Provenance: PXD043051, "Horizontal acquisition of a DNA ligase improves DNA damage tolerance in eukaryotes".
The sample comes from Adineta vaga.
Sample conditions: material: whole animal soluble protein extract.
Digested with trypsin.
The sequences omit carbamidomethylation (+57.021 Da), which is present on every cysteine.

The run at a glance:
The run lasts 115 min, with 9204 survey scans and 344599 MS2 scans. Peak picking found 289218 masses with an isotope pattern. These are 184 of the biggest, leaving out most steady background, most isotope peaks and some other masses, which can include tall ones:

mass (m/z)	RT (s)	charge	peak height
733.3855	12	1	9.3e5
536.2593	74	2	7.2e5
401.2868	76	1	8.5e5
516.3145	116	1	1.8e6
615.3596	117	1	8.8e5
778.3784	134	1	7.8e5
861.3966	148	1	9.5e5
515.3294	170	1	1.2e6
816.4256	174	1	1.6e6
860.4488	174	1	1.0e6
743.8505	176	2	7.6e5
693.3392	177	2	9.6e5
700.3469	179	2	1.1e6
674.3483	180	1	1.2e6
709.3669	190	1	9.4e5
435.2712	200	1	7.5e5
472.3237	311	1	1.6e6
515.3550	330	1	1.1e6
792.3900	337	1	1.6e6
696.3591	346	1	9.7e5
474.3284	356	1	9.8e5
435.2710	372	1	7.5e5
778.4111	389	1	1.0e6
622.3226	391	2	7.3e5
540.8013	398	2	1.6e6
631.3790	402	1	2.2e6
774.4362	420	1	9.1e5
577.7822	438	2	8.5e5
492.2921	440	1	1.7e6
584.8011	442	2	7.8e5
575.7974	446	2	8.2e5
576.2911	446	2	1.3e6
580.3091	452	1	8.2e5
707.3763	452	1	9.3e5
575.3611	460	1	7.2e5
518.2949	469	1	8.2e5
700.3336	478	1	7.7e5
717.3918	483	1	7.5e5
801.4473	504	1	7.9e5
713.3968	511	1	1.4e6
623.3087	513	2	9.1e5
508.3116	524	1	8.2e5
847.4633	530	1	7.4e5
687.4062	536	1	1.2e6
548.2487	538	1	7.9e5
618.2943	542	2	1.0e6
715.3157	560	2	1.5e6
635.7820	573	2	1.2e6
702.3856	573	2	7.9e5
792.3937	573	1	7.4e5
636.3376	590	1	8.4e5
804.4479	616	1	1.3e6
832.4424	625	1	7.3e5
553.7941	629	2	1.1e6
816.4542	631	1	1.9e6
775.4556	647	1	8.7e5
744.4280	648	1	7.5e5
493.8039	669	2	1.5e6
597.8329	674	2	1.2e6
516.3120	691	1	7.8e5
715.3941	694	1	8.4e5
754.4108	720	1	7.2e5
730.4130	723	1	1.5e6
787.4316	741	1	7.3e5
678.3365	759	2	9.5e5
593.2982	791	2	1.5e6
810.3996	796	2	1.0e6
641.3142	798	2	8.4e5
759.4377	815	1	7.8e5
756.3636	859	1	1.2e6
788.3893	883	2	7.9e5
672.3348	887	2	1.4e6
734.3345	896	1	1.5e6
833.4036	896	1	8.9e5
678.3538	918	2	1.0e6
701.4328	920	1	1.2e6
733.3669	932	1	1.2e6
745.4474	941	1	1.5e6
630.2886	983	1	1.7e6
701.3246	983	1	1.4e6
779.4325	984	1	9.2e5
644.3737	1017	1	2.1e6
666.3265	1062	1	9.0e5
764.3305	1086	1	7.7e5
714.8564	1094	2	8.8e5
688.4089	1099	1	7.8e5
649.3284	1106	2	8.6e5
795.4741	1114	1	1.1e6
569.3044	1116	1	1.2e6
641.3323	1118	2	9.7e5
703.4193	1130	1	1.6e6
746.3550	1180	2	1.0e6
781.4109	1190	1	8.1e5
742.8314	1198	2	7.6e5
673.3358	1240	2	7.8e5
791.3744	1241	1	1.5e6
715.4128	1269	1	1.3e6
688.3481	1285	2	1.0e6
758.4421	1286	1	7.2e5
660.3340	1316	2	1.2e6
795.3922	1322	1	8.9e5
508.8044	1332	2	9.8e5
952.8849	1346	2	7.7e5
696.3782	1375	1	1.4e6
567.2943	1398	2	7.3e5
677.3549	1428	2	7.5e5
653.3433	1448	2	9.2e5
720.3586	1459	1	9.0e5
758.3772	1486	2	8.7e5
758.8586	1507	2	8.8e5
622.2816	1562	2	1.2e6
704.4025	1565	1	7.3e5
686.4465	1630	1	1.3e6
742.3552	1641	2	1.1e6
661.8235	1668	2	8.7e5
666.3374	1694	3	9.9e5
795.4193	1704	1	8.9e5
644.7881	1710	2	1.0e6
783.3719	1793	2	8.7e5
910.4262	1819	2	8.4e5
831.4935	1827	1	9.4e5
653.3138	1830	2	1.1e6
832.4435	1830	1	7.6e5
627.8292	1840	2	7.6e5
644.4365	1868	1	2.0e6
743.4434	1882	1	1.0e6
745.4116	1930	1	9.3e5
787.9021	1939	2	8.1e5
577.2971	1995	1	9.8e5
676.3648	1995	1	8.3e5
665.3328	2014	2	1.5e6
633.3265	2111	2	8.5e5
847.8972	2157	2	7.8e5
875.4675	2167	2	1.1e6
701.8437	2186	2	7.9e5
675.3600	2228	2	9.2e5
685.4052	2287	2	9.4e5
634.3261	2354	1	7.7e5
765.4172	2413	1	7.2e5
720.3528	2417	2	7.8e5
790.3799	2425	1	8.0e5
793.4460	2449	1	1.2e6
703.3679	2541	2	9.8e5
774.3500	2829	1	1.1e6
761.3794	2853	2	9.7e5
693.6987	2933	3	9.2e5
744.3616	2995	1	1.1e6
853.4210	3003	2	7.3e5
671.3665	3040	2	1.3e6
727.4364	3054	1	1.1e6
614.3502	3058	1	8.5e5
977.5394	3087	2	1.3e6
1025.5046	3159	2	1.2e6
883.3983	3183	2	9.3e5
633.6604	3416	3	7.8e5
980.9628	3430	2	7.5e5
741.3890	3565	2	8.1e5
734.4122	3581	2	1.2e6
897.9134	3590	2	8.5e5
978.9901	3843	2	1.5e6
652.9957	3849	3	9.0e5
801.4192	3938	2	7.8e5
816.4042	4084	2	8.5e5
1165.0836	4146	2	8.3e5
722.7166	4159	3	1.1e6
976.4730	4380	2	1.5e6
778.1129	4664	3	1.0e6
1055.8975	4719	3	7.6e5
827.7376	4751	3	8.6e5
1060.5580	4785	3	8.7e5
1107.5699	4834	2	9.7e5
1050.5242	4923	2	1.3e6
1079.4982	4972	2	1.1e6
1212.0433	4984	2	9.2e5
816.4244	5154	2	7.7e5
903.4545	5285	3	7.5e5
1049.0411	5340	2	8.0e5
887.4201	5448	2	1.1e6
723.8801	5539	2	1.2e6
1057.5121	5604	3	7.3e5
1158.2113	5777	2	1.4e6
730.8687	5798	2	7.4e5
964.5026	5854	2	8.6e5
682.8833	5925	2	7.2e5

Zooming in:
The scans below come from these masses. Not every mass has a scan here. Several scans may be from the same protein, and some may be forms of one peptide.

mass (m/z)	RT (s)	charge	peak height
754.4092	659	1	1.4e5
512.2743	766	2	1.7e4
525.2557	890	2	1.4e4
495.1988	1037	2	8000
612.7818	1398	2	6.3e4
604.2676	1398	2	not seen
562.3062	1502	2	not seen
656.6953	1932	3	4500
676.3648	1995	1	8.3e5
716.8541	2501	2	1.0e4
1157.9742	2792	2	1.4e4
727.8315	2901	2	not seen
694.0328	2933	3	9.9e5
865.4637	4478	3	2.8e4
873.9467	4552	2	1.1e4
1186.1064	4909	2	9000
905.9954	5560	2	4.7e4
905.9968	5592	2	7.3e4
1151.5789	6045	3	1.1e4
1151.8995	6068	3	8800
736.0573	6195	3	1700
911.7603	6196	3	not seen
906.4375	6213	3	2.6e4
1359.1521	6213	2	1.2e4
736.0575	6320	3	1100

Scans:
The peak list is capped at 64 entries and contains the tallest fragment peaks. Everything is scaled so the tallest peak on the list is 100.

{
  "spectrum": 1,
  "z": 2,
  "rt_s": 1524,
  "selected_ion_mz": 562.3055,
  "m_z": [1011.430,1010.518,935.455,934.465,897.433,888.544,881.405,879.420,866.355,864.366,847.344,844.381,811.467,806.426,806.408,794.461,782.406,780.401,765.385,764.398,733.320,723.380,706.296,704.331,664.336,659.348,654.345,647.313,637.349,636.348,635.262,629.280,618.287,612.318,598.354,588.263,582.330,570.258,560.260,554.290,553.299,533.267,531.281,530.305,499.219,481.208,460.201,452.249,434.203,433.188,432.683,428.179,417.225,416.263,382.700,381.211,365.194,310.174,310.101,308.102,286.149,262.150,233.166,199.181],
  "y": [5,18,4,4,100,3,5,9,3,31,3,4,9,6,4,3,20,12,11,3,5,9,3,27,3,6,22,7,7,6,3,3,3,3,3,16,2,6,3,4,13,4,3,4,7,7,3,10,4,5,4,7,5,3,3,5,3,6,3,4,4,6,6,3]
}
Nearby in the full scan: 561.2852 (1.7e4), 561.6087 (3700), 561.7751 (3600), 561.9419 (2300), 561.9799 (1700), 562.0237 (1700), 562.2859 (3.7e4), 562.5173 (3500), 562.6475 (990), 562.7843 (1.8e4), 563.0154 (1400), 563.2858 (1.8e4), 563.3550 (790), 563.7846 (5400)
Interpreted peaks: 310.174 y2 +YK, 381.211 y3 +A, 452.249 y4 +A, 553.299 y5 +T, 654.345 y6 +T, 782.406 y7 +Q, 897.433 y8 +D, 1010.518 y9 +I, 764.398 y7-H2O, 765.385 y7-NH3, 382.700 y7-H2O++, 879.420 y8-H2O, 554.290 b5-NH3, 199.181 a2
Proposed sequence: LIDQTTAAYK (confident)
Likely co-fragmented peptide: LFCGNVGDSR (2+), giving 262.150 y2, 533.267 y5, 647.313 y6, 704.331 y7, 864.366 y8, 1011.430 y9

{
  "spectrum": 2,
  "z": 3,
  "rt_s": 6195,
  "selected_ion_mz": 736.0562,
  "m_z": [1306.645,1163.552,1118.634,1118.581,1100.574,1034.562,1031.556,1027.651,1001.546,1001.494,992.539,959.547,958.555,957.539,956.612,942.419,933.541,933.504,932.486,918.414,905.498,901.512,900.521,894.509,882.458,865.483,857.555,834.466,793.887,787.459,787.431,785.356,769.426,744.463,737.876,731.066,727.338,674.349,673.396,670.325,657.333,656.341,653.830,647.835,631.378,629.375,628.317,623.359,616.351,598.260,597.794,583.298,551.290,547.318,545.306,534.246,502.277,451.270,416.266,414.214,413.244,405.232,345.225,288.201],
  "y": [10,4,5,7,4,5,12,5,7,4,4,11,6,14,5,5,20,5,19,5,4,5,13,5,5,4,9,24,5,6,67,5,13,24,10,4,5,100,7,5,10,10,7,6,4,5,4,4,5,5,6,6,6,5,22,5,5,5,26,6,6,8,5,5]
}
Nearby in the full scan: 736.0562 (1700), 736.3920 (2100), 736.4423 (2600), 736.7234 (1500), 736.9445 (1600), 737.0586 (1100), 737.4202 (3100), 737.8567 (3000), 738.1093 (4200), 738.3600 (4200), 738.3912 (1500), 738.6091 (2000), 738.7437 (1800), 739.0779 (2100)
Interpreted peaks: 288.201 y2 +IR, 345.225 y3 +G, 416.266 y4 +A, 545.306 y5 +E, 674.349 y6 +E, 787.431 y7 +L, 900.521 y8 +L, 957.539 y9 +G, 769.426 b6, 932.486 b7 +Y, 1031.556 b8 +V, 1118.581 b9 +S, 1306.645 b11 +MG, 653.830 b11++, 656.341 y6-H2O, 1100.574 b9-H2O
Proposed sequence: YLLLHEYVSMGLLEEAGIR (confident)

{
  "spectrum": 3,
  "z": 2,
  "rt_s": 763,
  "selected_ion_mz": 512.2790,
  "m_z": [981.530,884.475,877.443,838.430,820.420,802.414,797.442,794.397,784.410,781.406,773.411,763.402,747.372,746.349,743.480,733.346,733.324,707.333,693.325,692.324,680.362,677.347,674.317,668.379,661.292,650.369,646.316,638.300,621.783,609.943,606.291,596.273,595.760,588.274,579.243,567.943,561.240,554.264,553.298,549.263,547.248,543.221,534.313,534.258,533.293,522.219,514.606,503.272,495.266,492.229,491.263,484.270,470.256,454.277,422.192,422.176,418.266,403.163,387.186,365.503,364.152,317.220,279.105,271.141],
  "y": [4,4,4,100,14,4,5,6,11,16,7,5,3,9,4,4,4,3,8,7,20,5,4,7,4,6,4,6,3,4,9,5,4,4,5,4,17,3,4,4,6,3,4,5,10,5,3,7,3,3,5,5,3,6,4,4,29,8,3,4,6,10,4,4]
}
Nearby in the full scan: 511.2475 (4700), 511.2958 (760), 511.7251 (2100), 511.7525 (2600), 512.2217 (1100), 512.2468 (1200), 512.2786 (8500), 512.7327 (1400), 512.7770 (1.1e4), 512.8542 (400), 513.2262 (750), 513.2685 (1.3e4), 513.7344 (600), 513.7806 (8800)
Interpreted peaks: 317.220 y3 +GLK, 418.266 y4 +T, 533.293 y5 +D, 680.362 y6 +F, 781.406 y7 +T, 838.430 y8 +G, 491.263 b5, 606.291 b6 +D, 707.333 b7 +T, 877.443 b9 +GL, 763.402 y7-H2O, 820.420 y8-H2O, 588.274 b6-H2O, 746.349 b8-H2O, 503.272 parent-H2O++, 364.152 int. TFD, 387.186 int. DTGL
Proposed sequence: GKGTFDTGLK (confident)

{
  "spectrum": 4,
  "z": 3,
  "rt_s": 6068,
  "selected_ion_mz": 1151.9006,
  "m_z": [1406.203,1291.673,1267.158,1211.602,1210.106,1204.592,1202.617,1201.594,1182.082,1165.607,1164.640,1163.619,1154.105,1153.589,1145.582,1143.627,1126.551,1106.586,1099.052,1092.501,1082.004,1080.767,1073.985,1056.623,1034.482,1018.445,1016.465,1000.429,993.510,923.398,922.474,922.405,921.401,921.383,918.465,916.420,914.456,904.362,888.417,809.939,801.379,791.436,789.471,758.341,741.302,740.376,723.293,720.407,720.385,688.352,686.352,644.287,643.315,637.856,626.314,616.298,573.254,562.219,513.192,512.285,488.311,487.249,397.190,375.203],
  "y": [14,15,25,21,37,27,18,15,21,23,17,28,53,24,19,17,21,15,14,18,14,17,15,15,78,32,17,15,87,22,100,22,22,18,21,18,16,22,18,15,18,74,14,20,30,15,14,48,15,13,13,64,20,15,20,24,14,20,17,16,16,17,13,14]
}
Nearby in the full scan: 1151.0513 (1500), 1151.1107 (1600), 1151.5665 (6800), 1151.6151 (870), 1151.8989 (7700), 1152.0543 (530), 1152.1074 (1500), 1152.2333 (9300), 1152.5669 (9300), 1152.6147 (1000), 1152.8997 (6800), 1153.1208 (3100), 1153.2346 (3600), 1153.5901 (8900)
Interpreted peaks: 488.311 y4, 720.407 y6 +TM, 791.436 y7 +A, 922.474 y8 +M, 993.510 y9 +A, 1106.586 y10 +L, 1163.619 y11 +G, 1291.673 y13 +GA, 1210.106 y24++, 644.287 b6, 758.341 b7 +N, 921.401 b8 +Y, 1034.482 b9 +I, 1204.592 b11 +GL, 1201.594 y24-NH3++, 513.192 b5-H2O, 741.302 b7-NH3, 904.362 b8-NH3, 1016.465 b9-H2O, 616.298 a6, 1145.582 parent-H2O+++, 922.405 b8 iso1
Proposed sequence: AEESNLNYIGLDGEIGCLVNGAGLAMATMDIIK picked at isotope +1 (tentative) / AEESNLNYIGLDGEIGCLVN(deam)GAGLAMATMDIIK (doubtful)
Deamidation and a 13C precursor both add about 1 Da.

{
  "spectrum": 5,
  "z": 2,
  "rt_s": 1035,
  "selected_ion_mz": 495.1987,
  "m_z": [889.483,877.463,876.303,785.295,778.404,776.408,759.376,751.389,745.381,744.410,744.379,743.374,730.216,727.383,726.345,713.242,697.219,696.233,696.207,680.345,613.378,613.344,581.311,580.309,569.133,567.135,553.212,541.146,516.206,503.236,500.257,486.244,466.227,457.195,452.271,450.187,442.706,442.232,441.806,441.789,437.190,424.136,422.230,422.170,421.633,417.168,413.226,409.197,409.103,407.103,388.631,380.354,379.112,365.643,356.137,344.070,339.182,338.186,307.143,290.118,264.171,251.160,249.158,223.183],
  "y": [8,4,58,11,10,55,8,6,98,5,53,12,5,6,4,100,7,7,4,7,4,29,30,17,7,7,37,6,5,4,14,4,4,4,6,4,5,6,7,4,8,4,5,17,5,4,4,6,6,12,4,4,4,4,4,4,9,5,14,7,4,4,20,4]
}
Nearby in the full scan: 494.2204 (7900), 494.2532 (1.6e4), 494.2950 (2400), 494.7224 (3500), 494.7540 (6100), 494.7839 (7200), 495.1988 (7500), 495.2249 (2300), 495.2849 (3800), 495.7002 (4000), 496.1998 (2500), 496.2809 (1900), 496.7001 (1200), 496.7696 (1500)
Interpreted peaks: 307.143 y2 +CK, 422.170 y3 +D, 553.212 y4 +M, 713.242 y5 +C, 876.303 y6 +Y, 437.190 b3 +IYC, 290.118 y2-NH3, 249.158 a2, 407.103 int. CMD, 567.135 int. CMDC
Proposed sequence: IYCMDCK (confident)

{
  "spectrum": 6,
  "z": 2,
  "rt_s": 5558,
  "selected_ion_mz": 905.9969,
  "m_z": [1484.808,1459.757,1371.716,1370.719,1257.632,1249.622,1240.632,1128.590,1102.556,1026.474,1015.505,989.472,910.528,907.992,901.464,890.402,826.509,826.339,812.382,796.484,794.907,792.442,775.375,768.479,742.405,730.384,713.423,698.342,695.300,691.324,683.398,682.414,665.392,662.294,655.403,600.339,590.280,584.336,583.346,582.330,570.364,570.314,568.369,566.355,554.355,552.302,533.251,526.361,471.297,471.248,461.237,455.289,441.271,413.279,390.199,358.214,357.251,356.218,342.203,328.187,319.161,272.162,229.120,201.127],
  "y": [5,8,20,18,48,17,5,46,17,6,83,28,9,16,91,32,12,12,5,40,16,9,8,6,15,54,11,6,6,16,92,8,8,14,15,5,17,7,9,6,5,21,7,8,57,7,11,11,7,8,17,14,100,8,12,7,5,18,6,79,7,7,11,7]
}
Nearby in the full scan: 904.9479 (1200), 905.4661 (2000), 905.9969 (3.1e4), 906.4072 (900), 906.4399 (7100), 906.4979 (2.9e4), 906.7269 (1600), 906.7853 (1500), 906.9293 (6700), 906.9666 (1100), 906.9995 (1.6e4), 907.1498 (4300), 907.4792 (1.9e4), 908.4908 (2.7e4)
Interpreted peaks: 319.161 y3 +DGK, 390.199 y4 +A, 590.280 y6 +E(me)G, 691.324 y7 +T, 901.464 y9 +PL, 1015.505 y10 +N, 1128.590 y11 +I, 1257.632 y12 +E, 1370.719 y13 +L, 742.405 y14++ +L, 229.120 b2 +DI, 328.187 b3 +V, 441.271 b4 +L, 554.355 b5 +L, 683.398 b6 +E, 796.484 b7 +I, 910.528 b8 +N, 665.392 b6-H2O, 201.127 a2, 413.279 a4, 526.361 a5, 655.403 a6, 356.218 int. LLE, 455.289 int. VLLE, 1371.716 y13 iso1
Proposed sequence: DIVLLEINPLTE(me)GADGK (doubtful) / DIVLLEINPLTEGAD(me)GK (doubtful)
The doubt is over which residue is modified.

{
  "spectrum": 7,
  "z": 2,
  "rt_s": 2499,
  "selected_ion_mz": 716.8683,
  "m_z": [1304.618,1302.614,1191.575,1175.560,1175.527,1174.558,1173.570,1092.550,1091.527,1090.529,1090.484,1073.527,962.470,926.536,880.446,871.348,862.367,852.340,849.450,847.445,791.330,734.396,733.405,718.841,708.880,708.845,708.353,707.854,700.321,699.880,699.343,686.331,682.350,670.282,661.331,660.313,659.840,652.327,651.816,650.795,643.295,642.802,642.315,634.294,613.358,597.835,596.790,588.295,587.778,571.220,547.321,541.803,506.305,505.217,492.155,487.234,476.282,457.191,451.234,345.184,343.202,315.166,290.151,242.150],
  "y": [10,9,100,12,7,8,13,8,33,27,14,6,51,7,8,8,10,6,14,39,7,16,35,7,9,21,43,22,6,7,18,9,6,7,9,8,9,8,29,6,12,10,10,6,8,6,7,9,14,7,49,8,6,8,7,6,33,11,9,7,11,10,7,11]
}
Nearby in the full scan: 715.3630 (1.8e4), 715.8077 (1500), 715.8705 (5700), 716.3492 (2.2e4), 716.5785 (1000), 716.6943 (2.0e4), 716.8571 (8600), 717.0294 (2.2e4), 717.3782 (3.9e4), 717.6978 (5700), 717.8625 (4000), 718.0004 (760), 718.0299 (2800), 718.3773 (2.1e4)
Interpreted peaks: 476.282 y4, 547.321 y5 +A, 733.405 y6 +W, 847.445 y7 +N, 962.470 y8 +D, 1090.529 y9 +Q, 1191.575 y10 +T, 660.313 y11++ +Q, 242.150 b2 +IQ, 343.202 b3 +T, 700.321 b6 +QDN, 1173.570 y10-H2O, 1174.558 y10-NH3, 587.778 y10-NH3++, 1302.614 y11-NH3, 651.816 y11-NH3++, 707.854 parent-H2O++, 708.353 parent-NH3++, 1091.527 y9 iso1, 1175.560 y10-NH3 iso1
Proposed sequence: IQTQDNWASTLR (confident)

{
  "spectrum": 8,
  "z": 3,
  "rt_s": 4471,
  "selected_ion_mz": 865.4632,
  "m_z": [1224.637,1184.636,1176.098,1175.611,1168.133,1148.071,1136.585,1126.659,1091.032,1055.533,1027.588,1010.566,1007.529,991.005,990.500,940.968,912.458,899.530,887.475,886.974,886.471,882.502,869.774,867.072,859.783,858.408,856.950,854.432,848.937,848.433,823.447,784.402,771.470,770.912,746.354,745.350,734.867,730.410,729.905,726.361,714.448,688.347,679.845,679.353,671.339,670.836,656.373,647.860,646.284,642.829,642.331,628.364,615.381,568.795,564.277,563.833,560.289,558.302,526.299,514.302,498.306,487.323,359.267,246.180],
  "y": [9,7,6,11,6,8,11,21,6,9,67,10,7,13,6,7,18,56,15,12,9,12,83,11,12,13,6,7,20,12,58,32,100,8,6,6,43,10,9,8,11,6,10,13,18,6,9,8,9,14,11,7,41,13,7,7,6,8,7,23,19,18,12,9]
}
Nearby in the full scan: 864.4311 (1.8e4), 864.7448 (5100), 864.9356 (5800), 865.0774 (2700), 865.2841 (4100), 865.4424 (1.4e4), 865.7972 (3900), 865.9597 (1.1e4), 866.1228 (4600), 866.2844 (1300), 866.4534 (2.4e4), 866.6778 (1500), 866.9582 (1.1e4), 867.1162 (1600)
Interpreted peaks: 246.180 y2 +VK, 359.267 y3 +I, 487.323 y4 +Q, 615.381 y5 +Q, 714.448 y6 +V, 771.470 y7 +G, 899.530 y8 +Q, 1027.588 y9 +Q, 514.302 y9++, 1126.659 y10 +V, 563.833 y10++, 656.373 y12++ +GQ, 729.905 y13++ +F, 886.471 y16++ +PSE, 498.306 b4, 823.447 b7 +PPM, 1007.529 b9 +PS, 1136.585 b10 +E, 568.795 b10++, 642.331 b11++ +F, 670.836 b12++ +G, 734.867 b13++ +Q, 784.402 b14++ +V, 848.433 b15++ +Q, 912.458 b16++ +Q, 940.968 b17++ +G, 990.500 b18++ +V, 1224.637 b22++, 882.502 y8-NH3, 1010.566 y9-NH3, 647.860 y12-NH3++, 726.361 b13-NH3++, 859.783 parent-NH3+++, 646.284 int. PSEFGQ, 642.829 b11++ iso1, 730.410 y13++ iso1, 848.937 b15++ iso1, 886.974 y16++ iso1, 887.475 y16++ iso2, 991.005 b18++ iso1
Proposed sequence: VELRPPMPSEFGQVQQGVQQIVK (leaning)

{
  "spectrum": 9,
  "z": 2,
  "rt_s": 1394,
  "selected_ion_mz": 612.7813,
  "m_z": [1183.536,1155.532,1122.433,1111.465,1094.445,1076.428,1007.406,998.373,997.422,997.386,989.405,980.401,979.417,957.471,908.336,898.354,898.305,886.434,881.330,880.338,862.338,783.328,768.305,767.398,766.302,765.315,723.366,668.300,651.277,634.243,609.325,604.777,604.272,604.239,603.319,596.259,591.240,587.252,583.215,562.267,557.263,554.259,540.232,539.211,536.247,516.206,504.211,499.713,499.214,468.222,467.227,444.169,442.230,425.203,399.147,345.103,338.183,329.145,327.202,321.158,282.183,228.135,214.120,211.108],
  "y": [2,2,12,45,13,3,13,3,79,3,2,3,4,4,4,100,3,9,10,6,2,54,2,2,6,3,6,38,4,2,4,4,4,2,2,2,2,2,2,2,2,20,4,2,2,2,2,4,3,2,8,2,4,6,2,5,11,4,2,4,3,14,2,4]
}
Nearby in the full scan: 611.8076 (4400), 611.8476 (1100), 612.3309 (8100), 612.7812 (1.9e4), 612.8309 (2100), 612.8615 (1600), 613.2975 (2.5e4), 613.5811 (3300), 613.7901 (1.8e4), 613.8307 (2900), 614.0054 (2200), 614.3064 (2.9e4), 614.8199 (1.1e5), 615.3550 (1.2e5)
Interpreted peaks: 338.183 y2 +YR, 467.227 y3 +E, 554.259 y4 +S, 668.300 y5 +N, 783.328 y6 +D, 898.354 y7 +D, 997.422 y8 +V, 499.214 y8++, 1111.465 y9 +N, 228.135 b2 +IN, 327.202 b3 +V, 442.230 b4 +D, 557.263 b5 +D, 321.158 y2-NH3, 536.247 y4-H2O, 651.277 y5-NH3, 765.315 y6-H2O, 766.302 y6-NH3, 880.338 y7-H2O, 881.330 y7-NH3, 979.417 y8-H2O, 980.401 y8-NH3, 1094.445 y9-NH3, 211.108 b2-NH3, 425.203 b4-NH3, 540.232 b5-NH3, 604.272 parent-NH3++, 214.120 int. NV, 329.145 int. NVD, 345.103 int. DDN, 604.777 parent-NH3++ iso1
Proposed sequence: INVDDNSEYR (confident)

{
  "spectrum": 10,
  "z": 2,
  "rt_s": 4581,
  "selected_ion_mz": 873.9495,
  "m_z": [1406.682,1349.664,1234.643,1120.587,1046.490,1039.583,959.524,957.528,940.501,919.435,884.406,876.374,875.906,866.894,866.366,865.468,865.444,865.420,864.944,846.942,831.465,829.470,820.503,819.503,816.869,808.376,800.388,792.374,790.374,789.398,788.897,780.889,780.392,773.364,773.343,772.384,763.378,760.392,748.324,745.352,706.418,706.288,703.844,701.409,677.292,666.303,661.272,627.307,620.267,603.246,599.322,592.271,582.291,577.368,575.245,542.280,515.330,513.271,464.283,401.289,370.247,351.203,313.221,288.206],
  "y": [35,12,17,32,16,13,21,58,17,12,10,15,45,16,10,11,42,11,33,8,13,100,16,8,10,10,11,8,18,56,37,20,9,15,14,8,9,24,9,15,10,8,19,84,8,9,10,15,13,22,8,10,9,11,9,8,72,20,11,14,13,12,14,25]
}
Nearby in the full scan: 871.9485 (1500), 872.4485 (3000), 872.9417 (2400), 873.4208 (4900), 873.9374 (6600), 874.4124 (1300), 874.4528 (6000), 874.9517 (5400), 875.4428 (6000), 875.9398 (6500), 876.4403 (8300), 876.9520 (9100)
Interpreted peaks: 288.206 y2 +LR, 401.289 y3 +L, 515.330 y4 +N, 701.409 y5 +W, 829.470 y6 +Q, 957.528 y7 +Q, 1120.587 y8 +Y, 1234.643 y9 +N, 1349.664 y10 +D, 1406.682 y11 +G, 703.844 y11++, 760.392 y12++ +I, 788.897 y13++ +G, 513.271 b6, 627.307 b7 +N, 790.374 b8 +Y, 1046.490 b10 +QQ, 940.501 y7-NH3, 780.392 y13-NH3++, 773.343 b8-NH3, 864.944 parent-H2O++, 865.444 parent-NH3++, 789.398 y13++ iso1
Proposed sequence: GLGIGDNYQQWNLLR (confident)
Likely co-fragmented peptide: EQSCSDGYLEIIGFK (2+), giving 351.203 y3, 577.368 y5, 706.418 y6, 819.503 y7, 1039.583 y9

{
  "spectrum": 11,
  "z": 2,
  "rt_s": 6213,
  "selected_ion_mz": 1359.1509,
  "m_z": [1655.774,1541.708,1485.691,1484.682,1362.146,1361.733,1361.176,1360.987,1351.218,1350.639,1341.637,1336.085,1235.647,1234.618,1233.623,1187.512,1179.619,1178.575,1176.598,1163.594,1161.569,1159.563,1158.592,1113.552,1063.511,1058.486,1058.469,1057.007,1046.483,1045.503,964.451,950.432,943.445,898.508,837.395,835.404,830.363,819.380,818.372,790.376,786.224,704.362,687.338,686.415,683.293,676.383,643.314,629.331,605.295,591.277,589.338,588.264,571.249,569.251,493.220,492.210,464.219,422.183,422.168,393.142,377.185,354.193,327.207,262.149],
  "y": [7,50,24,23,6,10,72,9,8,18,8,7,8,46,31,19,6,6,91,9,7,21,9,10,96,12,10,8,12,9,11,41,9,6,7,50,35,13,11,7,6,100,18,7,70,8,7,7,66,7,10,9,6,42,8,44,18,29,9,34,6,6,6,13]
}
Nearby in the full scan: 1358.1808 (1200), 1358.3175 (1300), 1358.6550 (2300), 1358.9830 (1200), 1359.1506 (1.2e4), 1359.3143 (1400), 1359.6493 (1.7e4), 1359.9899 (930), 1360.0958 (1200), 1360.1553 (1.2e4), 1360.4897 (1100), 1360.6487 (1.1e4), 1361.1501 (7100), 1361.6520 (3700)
Interpreted peaks: 262.149 y2 +SR, 422.183 y3 +C, 569.251 y4 +F, 683.293 y5 +N, 830.363 y6 +F, 943.445 y7 +L, 1058.469 y8 +D, 1187.512 y9 +E, 1484.682 y12 +PSL, 1541.708 y13 +G, 1057.007 y18++, 1113.552 y19++ +L, 393.142 b3 +DYN, 492.210 b4 +V, 605.295 b5 +L, 704.362 b6 +V, 835.404 b7 +M, 950.432 b8 +D, 1063.511 b9 +L, 1176.598 b10 +L, 1233.623 b11 +G, 819.380 y14-NH3++, 588.264 b5-NH3, 687.338 b6-NH3, 818.372 b7-NH3, 1045.503 b9-H2O, 1046.483 b9-NH3, 1158.592 b10-H2O, 1159.563 b10-NH3, 1350.639 parent-NH3++, 377.185 int. YNV, 1234.618 b11 iso1, 1485.691 y12 iso1
Proposed sequence: DYNVLVMDLLGPSLEDLFNFCSR (confident)

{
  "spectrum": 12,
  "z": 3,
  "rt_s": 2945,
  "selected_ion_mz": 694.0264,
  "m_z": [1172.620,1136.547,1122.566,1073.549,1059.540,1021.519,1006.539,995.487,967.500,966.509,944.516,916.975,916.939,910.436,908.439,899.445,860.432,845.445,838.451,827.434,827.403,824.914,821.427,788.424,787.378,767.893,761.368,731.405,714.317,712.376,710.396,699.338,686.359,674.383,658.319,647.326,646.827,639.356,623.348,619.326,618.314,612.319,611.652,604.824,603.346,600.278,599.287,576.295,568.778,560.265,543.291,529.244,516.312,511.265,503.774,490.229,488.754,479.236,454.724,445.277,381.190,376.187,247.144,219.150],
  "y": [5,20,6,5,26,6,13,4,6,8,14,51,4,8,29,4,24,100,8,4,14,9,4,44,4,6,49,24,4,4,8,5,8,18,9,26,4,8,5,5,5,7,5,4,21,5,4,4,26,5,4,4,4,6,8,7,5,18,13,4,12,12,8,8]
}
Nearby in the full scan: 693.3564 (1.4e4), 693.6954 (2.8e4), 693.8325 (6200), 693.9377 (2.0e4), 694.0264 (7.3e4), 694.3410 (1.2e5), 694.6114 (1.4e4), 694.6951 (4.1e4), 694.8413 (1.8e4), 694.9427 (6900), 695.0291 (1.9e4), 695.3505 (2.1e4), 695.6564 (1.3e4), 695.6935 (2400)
Interpreted peaks: 445.277 y4, 516.312 y5 +A, 603.346 y6 +S, 674.383 y7 +A, 731.405 y8 +G, 788.424 y9 +G, 845.445 y10 +G, 944.516 y11 +V, 1059.540 y12 +D, 1172.620 y13 +L, 479.236 b5, 576.295 b6 +P, 647.326 b7 +A, 761.368 b8 +N, 381.190 b8++, 908.439 b9 +F, 454.724 b9++, 1021.519 b10 +L, 511.265 b10++, 1136.547 b11 +D, 568.778 b11++, 618.314 b12++ +V, 646.827 b13++ +G, 827.434 y10-H2O, 560.265 b11-NH3++, 376.187 int. FLD, 490.229 int. NFLD, 543.291 int. PANFL, 658.319 int. PANFLD
Proposed sequence: LHGGNPANFLDVGGGASAAQVK (confident)

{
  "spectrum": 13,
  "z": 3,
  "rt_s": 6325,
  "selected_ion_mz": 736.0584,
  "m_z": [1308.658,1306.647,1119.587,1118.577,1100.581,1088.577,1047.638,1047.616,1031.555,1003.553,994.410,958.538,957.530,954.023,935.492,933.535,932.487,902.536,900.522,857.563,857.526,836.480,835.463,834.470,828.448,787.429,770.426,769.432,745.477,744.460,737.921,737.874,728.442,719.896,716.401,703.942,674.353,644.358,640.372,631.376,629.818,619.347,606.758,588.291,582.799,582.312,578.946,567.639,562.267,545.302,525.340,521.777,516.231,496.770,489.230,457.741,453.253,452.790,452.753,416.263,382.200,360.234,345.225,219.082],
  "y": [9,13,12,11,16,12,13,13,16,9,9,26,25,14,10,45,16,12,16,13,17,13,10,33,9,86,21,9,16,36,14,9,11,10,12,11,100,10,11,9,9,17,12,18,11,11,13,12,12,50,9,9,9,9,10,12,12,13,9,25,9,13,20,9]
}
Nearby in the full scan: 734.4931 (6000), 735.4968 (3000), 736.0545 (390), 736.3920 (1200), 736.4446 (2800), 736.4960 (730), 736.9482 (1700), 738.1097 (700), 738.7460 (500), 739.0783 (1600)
Same precursor as scan 2, but 2 min later. Recurring here: scan 2's b11, y3, y4, y5, y6, y7, y8 and y9.
Interpreted peaks: 345.225 y3 +GIR, 416.263 y4 +A, 545.302 y5 +E, 674.353 y6 +E, 787.429 y7 +L, 900.522 y8 +L, 957.530 y9 +G, 1088.577 y10 +M, 640.372 b5, 769.432 b6 +E, 932.487 b7 +Y, 1031.555 b8 +V, 1118.577 b9 +S, 1306.647 b11 +MG, 457.741 b7-H2O++, 1100.581 b9-H2O, 1003.553 a8, 958.538 y9 iso1, 1119.587 b9 iso1
Proposed sequence: YLLLHEYVSMGLLEEAGIR (confident)

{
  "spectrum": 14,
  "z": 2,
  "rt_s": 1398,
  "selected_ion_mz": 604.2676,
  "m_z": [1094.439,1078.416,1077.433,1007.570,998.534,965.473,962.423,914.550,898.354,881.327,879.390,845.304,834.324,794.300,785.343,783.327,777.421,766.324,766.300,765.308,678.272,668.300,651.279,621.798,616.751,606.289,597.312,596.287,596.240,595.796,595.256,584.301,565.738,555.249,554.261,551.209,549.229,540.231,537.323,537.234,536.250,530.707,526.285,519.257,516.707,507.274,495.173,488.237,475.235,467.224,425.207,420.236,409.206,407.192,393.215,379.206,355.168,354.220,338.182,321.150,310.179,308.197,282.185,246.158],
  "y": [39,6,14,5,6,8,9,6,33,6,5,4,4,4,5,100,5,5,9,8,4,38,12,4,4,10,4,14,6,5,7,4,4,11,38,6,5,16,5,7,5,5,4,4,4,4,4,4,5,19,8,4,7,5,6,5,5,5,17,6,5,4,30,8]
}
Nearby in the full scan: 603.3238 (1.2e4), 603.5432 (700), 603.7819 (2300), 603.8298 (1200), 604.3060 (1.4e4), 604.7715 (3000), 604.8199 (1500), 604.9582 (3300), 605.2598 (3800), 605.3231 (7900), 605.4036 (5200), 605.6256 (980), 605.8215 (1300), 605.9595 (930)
Relative to scan 9, this peptide measures about 17.03 Da lighter. Recurring here: that scan's y2, y3, y4, y5, y6 and y7. Moved by the same mass: that scan's b3 to 310.179, b4 to 425.207, b5 to 540.231, y9 to 1094.439.
Interpreted peaks: 338.182 y2 +YR, 467.224 y3 +E, 554.261 y4 +S, 668.300 y5 +N, 783.327 y6 +D, 898.354 y7 +D, 1094.439 y9 +N(-nh3)V, 310.179 b3 +IN(-nh3)V, 425.207 b4 +D, 540.231 b5 +D, 536.250 y4-H2O, 537.234 y4-NH3, 651.279 y5-NH3, 766.300 y6-NH3, 881.327 y7-NH3, 407.192 b4-H2O, 595.256 parent-H2O++
Proposed sequence: IN(-nh3)VDDNSEYR (leaning)

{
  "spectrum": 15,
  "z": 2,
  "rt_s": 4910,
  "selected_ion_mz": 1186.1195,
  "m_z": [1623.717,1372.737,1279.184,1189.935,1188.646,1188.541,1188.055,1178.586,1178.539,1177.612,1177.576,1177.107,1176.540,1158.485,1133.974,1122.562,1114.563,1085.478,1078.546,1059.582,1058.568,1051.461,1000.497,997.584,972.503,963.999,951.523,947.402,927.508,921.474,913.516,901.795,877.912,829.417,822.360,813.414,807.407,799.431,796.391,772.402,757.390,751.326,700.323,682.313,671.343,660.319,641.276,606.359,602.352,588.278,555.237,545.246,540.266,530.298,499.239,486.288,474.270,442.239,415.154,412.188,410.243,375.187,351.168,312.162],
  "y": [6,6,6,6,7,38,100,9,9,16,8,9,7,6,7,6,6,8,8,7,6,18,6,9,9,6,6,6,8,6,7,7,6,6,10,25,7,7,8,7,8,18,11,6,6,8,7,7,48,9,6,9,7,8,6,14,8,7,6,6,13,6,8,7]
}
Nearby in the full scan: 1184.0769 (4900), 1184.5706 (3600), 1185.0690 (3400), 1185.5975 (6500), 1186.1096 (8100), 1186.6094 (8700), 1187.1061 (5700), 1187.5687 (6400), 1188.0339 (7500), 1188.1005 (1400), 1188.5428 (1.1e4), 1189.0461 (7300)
Interpreted peaks: 602.352 y6, 1058.568 y10, 1372.737 y13 +SQV, 700.323 b6, 813.414 b7 +I, 927.508 y9-NH3, 555.237 b5-NH3, 682.313 b6-H2O, 796.391 b7-NH3, 1177.107 parent-H2O++, 1177.612 parent-NH3++
Proposed sequence: QDQLSQIWSQVNLTQPGTLSK (leaning)

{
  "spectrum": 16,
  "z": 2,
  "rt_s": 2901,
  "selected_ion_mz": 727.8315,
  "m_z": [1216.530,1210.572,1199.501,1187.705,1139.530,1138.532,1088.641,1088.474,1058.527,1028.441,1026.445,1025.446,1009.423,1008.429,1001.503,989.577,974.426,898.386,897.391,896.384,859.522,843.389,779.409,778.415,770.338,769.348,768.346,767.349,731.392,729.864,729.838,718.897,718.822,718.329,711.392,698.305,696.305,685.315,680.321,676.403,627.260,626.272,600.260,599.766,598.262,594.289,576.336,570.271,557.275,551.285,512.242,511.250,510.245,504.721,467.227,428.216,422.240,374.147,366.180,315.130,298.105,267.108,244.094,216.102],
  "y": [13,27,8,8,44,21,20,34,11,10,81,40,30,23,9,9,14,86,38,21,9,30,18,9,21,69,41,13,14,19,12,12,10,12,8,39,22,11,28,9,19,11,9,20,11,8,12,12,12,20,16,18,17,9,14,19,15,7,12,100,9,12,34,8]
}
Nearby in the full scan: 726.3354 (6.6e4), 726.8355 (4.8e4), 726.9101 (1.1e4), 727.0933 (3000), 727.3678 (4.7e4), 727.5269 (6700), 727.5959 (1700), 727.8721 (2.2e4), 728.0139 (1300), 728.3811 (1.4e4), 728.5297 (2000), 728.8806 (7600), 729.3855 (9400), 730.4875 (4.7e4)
Interpreted peaks: 510.245 y4, 696.305 y6 +AD, 767.349 y7 +A, 896.384 y8 +E, 1025.446 y9 +E, 1138.532 y10 +L, 244.094 b2 +NE, 315.130 b3 +A, 428.216 b4 +L, 298.105 b3-NH3, 1026.445 b10-H2O, 216.102 a2, 511.250 y4 iso1, 768.346 y7 iso1, 769.348 y7 iso2, 897.391 y8 iso1, 898.386 y8 iso2, 1139.530 y10 iso1
Proposed sequence: NEALEEAADTMMK picked at isotope +2 (confident)

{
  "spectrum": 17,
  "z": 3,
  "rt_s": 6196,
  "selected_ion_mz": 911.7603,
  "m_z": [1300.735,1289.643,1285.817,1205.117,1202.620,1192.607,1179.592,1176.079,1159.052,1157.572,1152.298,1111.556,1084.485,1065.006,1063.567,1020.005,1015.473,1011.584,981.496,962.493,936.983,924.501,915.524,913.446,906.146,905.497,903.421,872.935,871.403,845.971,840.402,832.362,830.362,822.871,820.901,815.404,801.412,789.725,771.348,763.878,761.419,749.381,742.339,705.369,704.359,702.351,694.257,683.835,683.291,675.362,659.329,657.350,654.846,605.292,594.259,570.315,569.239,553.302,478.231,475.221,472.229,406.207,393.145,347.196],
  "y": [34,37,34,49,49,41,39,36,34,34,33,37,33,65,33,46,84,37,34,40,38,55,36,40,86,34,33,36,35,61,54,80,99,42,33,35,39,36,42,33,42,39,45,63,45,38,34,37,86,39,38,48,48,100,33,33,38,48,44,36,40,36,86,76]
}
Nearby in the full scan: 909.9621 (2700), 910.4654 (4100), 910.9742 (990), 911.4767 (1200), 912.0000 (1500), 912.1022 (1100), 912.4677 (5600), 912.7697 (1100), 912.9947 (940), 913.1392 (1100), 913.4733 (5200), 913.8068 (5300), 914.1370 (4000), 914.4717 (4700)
Against scan 11, this peptide measures about 15.97 Da heavier. The peaks in common include that scan's b3, b5, b6, y4, y5 and y6. Moved by the same mass, divided by the ion's charge: scan 11's y18++ to 1065.006.
Interpreted peaks: 569.239 y4, 683.291 y5 +N, 830.362 y6 +F, 472.229 y7++ +L, 594.259 y9++ +ED, 771.348 y13++, 1015.473 y17++, 1065.006 y18++ +V, 393.145 b3 +DYN, 605.292 b5 +VL, 704.359 b6 +V, 1192.607 b10, 475.221 int. LVM(ox)D
Proposed sequence: DYNVLVM(ox)DLLGPSLEDLFNFCSR (fairly confident)

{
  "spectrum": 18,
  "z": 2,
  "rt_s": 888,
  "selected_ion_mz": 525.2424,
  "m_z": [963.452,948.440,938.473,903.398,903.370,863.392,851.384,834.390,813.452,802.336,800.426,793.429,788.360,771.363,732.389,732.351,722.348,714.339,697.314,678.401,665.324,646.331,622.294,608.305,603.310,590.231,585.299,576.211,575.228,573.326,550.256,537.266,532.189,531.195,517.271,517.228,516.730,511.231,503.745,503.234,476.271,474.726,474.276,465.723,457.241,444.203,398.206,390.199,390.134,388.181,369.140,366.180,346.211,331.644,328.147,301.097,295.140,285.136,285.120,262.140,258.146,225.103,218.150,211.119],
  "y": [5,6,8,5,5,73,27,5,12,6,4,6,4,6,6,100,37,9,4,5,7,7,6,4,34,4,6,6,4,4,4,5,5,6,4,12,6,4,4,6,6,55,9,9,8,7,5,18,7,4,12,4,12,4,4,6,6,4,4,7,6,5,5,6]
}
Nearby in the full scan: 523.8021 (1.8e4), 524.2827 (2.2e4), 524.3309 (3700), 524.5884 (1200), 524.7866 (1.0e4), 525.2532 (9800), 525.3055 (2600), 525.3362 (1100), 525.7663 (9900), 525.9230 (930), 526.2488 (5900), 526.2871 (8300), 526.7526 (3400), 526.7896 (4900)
Interpreted peaks: 346.211 y3 +AQK, 474.276 y4 +Q, 603.310 y5 +E, 732.351 y6 +E, 863.392 y7 +M, 576.211 b4, 903.370 b7 +QAQ, 258.146 y2-NH3, 457.241 y4-NH3, 585.299 y5-H2O, 714.339 y6-H2O, 516.730 parent-NH3++, 390.134 int. MEE
Proposed sequence: WMEEQAQK (confident)

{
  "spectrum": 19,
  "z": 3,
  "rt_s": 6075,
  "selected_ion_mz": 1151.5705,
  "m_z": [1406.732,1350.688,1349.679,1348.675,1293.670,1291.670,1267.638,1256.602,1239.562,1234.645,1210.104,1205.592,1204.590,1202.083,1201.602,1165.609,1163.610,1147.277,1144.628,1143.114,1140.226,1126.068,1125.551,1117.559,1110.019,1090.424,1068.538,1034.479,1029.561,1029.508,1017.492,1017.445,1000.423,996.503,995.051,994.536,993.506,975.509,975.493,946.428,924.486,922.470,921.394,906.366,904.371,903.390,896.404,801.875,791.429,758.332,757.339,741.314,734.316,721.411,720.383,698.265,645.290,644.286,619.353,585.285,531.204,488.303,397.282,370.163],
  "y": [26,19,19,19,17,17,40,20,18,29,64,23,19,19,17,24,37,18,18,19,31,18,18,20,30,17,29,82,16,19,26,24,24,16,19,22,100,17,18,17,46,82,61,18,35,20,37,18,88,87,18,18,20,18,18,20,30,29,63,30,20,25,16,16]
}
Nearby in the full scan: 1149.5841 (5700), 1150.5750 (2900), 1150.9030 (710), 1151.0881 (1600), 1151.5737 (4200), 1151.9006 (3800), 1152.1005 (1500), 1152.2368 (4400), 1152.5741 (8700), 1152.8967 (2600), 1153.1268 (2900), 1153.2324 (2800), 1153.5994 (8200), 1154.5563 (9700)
Interpreted peaks: 488.303 y4, 619.353 y5 +M, 720.383 y6 +T, 791.429 y7 +A, 922.470 y8 +M, 993.506 y9 +A, 1163.610 y11 +GL, 1234.645 y12 +A, 1291.670 y13 +G, 1210.104 y24++, 531.204 b5, 644.286 b6 +L, 758.332 b7 +N, 921.394 b8 +Y, 1034.479 b9 +I, 1204.590 b11 +GL, 975.493 y9-H2O, 1201.602 y24-NH3++, 741.314 b7-NH3, 903.390 b8-H2O, 904.371 b8-NH3, 1017.445 b9-NH3, 1205.592 b11 iso1
Proposed sequence: AEESNLNYIGLDGEIGCLVNGAGLAMATMDIIK (fairly confident)

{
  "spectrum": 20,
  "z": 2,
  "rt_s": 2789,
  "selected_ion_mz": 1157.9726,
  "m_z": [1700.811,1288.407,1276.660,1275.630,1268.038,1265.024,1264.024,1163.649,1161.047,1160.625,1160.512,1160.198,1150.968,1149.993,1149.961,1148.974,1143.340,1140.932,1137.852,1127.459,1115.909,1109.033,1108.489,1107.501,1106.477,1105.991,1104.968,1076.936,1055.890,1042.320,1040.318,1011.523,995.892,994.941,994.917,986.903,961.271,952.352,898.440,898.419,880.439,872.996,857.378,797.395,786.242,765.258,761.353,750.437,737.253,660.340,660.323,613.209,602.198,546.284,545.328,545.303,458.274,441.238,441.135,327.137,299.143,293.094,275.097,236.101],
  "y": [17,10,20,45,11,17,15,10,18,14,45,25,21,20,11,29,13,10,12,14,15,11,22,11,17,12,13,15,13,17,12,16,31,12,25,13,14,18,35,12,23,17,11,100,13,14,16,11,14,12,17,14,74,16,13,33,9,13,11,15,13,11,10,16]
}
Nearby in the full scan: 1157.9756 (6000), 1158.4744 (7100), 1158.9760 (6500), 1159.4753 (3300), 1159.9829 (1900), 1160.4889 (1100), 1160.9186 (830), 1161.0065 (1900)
Interpreted peaks: 458.274 y4, 545.303 y5 +S, 660.323 y6 +D, 797.395 y7 +H, 898.440 y8 +T, 1011.523 y9 +L, 1275.630 y11 +TY, 857.378 y14++ +YCD, 994.917 y16++ +CD, 327.137 b2 +YY, 602.198 b4 +CD, 765.258 b5 +Y, 1040.318 b7 +CD, 441.238 y4-NH3, 880.439 y8-H2O, 299.143 a2, 1148.974 parent-H2O++
Proposed sequence: YYCDYCDTYLTHDSPSVR (confident)

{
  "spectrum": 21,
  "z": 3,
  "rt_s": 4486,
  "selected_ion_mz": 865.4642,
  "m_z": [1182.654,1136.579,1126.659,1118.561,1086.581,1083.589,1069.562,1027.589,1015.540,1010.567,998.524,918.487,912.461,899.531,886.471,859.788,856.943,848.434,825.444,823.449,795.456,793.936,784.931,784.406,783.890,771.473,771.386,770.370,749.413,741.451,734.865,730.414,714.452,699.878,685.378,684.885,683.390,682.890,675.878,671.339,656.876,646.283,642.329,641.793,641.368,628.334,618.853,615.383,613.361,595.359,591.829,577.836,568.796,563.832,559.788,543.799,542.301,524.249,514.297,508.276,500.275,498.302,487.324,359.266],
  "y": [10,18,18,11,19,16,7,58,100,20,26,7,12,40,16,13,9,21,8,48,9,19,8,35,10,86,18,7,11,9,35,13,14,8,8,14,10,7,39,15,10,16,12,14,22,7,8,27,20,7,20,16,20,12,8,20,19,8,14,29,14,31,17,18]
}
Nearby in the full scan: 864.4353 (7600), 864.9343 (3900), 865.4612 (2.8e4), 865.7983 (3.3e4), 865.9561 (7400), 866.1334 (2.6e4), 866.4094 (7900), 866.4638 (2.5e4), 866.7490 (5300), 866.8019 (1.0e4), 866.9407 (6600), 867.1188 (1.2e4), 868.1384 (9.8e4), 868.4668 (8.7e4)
Interpreted peaks: 359.266 y3 +IVK, 487.324 y4 +Q, 615.383 y5 +Q, 714.452 y6 +V, 771.473 y7 +G, 899.531 y8 +Q, 1027.589 y9 +Q, 514.297 y9++, 1126.659 y10 +V, 563.832 y10++, 886.471 y16++, 498.302 b4, 595.359 b5 +P, 823.449 b7 +PM, 1136.579 b10 +PSE, 568.796 b10++, 642.329 b11++ +F, 734.865 b13++ +GQ, 784.406 b14++ +V, 848.434 b15++ +Q, 912.461 b16++ +Q, 1118.561 b20++, 1010.567 y9-NH3, 559.788 b10-H2O++, 795.456 a7, 859.788 parent-NH3+++, 646.283 int. PSEFGQ
Proposed sequence: VELRPPMPSEFGQVQQGVQQIVK (leaning)

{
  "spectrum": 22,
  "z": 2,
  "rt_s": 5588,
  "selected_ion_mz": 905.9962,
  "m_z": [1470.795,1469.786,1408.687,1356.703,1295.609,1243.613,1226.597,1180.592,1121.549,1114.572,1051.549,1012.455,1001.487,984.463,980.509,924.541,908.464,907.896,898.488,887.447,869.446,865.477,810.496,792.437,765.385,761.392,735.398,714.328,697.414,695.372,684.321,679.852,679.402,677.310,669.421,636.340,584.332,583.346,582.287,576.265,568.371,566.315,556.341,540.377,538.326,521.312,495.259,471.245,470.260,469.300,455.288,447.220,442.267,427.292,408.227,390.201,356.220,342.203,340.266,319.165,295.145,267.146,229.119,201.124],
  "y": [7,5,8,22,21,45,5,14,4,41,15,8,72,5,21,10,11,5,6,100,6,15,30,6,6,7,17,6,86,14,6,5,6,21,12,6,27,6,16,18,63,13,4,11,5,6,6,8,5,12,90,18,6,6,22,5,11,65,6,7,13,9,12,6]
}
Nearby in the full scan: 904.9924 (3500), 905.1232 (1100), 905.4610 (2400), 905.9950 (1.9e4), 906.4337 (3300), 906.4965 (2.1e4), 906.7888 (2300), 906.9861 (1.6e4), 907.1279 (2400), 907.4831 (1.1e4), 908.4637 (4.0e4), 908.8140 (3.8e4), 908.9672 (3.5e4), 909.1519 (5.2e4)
Interpreted peaks: 319.165 y3 +DGK, 390.201 y4 +A, 447.220 y5 +G, 576.265 y6 +E, 677.310 y7 +T, 887.447 y9 +PL, 1001.487 y10 +N, 1114.572 y11 +I, 1243.613 y12 +E, 1356.703 y13 +L, 1469.786 y14 +L, 735.398 y14++, 229.119 b2 +DI, 342.203 b3 +I, 455.288 b4 +L, 568.371 b5 +L, 697.414 b6 +E, 810.496 b7 +I, 924.541 b8 +N, 869.446 y9-H2O, 984.463 y10-NH3, 1226.597 y12-NH3, 679.402 b6-H2O, 201.124 a2, 427.292 a4, 540.377 a5, 669.421 a6, 356.220 int. LLE, 469.300 int. ILLE, 470.260 int. LEIN, 1470.795 y14 iso1
Proposed sequence: DIILLEINPLTEGADGK (confident)

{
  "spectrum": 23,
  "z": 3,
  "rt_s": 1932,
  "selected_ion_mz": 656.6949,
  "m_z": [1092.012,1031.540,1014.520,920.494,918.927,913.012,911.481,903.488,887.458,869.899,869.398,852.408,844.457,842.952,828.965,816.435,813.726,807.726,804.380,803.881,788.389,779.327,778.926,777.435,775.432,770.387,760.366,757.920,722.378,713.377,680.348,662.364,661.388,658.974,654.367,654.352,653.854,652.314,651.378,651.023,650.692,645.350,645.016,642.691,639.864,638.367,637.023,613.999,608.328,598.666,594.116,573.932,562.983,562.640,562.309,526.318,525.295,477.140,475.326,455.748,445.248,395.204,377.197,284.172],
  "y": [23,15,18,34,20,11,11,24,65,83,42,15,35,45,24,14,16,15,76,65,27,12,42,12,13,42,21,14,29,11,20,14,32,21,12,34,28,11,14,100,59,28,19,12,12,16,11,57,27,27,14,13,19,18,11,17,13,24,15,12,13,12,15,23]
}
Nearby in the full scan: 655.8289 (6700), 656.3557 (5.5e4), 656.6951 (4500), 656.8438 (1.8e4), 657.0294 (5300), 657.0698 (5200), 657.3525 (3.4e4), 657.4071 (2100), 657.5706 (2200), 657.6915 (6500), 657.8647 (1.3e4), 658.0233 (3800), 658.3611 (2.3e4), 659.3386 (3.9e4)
Interpreted peaks: none made
Proposed sequence: none found

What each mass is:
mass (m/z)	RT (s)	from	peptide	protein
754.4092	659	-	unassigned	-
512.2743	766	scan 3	GKGTFDTGLK	Succinate--CoA ligase [ADP-forming] subunit beta, mitochondrial (A0A813XL43)
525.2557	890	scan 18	WMEEQAQK	U1 small nuclear ribonucleoprotein C (A0A814BW41)
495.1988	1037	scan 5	IYCMDCK	Succinate--CoA ligase [ADP-forming] subunit beta, mitochondrial (A0A813XL43)
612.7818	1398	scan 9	INVDDNSEYR	a variant or close relative of Succinate--CoA ligase [ADP-forming] subunit beta, mitochondrial (A0A813XL43)
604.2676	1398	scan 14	IN(-nh3)VDDNSEYR (uncertain)	a variant or close relative of Succinate--CoA ligase [ADP-forming] subunit beta, mitochondrial (A0A813XL43), if the peptide is right
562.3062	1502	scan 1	LIDQTTAAYK	U1 small nuclear ribonucleoprotein C (A0A814BW41)
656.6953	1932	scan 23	unassigned	-
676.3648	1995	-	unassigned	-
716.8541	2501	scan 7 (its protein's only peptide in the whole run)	IQTQDNWASTLR	Uncharacterized protein (A0A814KSX2) (rests on one peptide)
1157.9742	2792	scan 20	YYCDYCDTYLTHDSPSVR	U1 small nuclear ribonucleoprotein C (A0A814BW41)
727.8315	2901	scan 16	NEALEEAADTMMK picked at isotope +2	Succinate--CoA ligase [ADP-forming] subunit beta, mitochondrial (A0A813XL43)
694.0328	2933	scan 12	LHGGNPANFLDVGGGASAAQVK	Succinate--CoA ligase [ADP-forming] subunit beta, mitochondrial (A0A813XL43)
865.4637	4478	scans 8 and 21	VELRPPMPSEFGQVQQGVQQIVK (uncertain)	-
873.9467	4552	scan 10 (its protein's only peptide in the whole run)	GLGIGDNYQQWNLLR	D-serine dehydratase-like domain-containing protein (A0A813PL34) (rests on one peptide)
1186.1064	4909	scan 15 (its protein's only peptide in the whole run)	QDQLSQIWSQVNLTQPGTLSK (uncertain)	EH domain-containing protein (A0A814R777), if the peptide is right (rests on one peptide)
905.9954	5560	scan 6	DIVLLEINPLTE(me)GADGK (only a guess)	a variant or close relative of Succinate--CoA ligase [ADP-forming] subunit beta, mitochondrial (A0A813XL43), if the peptide is right
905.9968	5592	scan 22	DIILLEINPLTEGADGK	Succinate--CoA ligase [ADP-forming] subunit beta, mitochondrial (A0A813XL43)
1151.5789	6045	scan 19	AEESNLNYIGLDGEIGCLVNGAGLAMATMDIIK	Succinate--CoA ligase [ADP-forming] subunit beta, mitochondrial (A0A813XL43)
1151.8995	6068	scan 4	AEESNLNYIGLDGEIGCLVNGAGLAMATMDIIK picked at isotope +1 (uncertain)	Succinate--CoA ligase [ADP-forming] subunit beta, mitochondrial (A0A813XL43)
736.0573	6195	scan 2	YLLLHEYVSMGLLEEAGIR	Succinate--CoA ligase [ADP-forming] subunit beta, mitochondrial (A0A813XL43)
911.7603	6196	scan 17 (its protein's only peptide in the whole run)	DYNVLVM(ox)DLLGPSLEDLFNFCSR	NAD(P)(+)--arginine ADP-ribosyltransferase (A0A815FLP6) (rests on one peptide)
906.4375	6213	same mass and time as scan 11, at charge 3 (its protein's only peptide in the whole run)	DYNVLVMDLLGPSLEDLFNFCSR	NAD(P)(+)--arginine ADP-ribosyltransferase (A0A815FLP6) (rests on one peptide)
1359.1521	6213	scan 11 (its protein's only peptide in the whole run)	DYNVLVMDLLGPSLEDLFNFCSR	NAD(P)(+)--arginine ADP-ribosyltransferase (A0A815FLP6) (rests on one peptide)
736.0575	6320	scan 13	YLLLHEYVSMGLLEEAGIR	Succinate--CoA ligase [ADP-forming] subunit beta, mitochondrial (A0A813XL43)

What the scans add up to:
- Scans 1, 18 and 20: 3 peptides of U1 small nuclear ribonucleoprotein C (XAT740_LOCUS9673, A0A814BW41, Adineta ricciae). These scans cover residues 4-21 and 41-58 of its 147 residues.
- Scans 2, 3, 4, 5, 9, 12, 13, 16, 19 and 22: 8 peptides of Succinate--CoA ligase [ADP-forming] subunit beta, mitochondrial (EDS130_LOCUS8313, A0A813XL43, Adineta ricciae) or of its close relatives. Scans 6 and 14 may belong here too.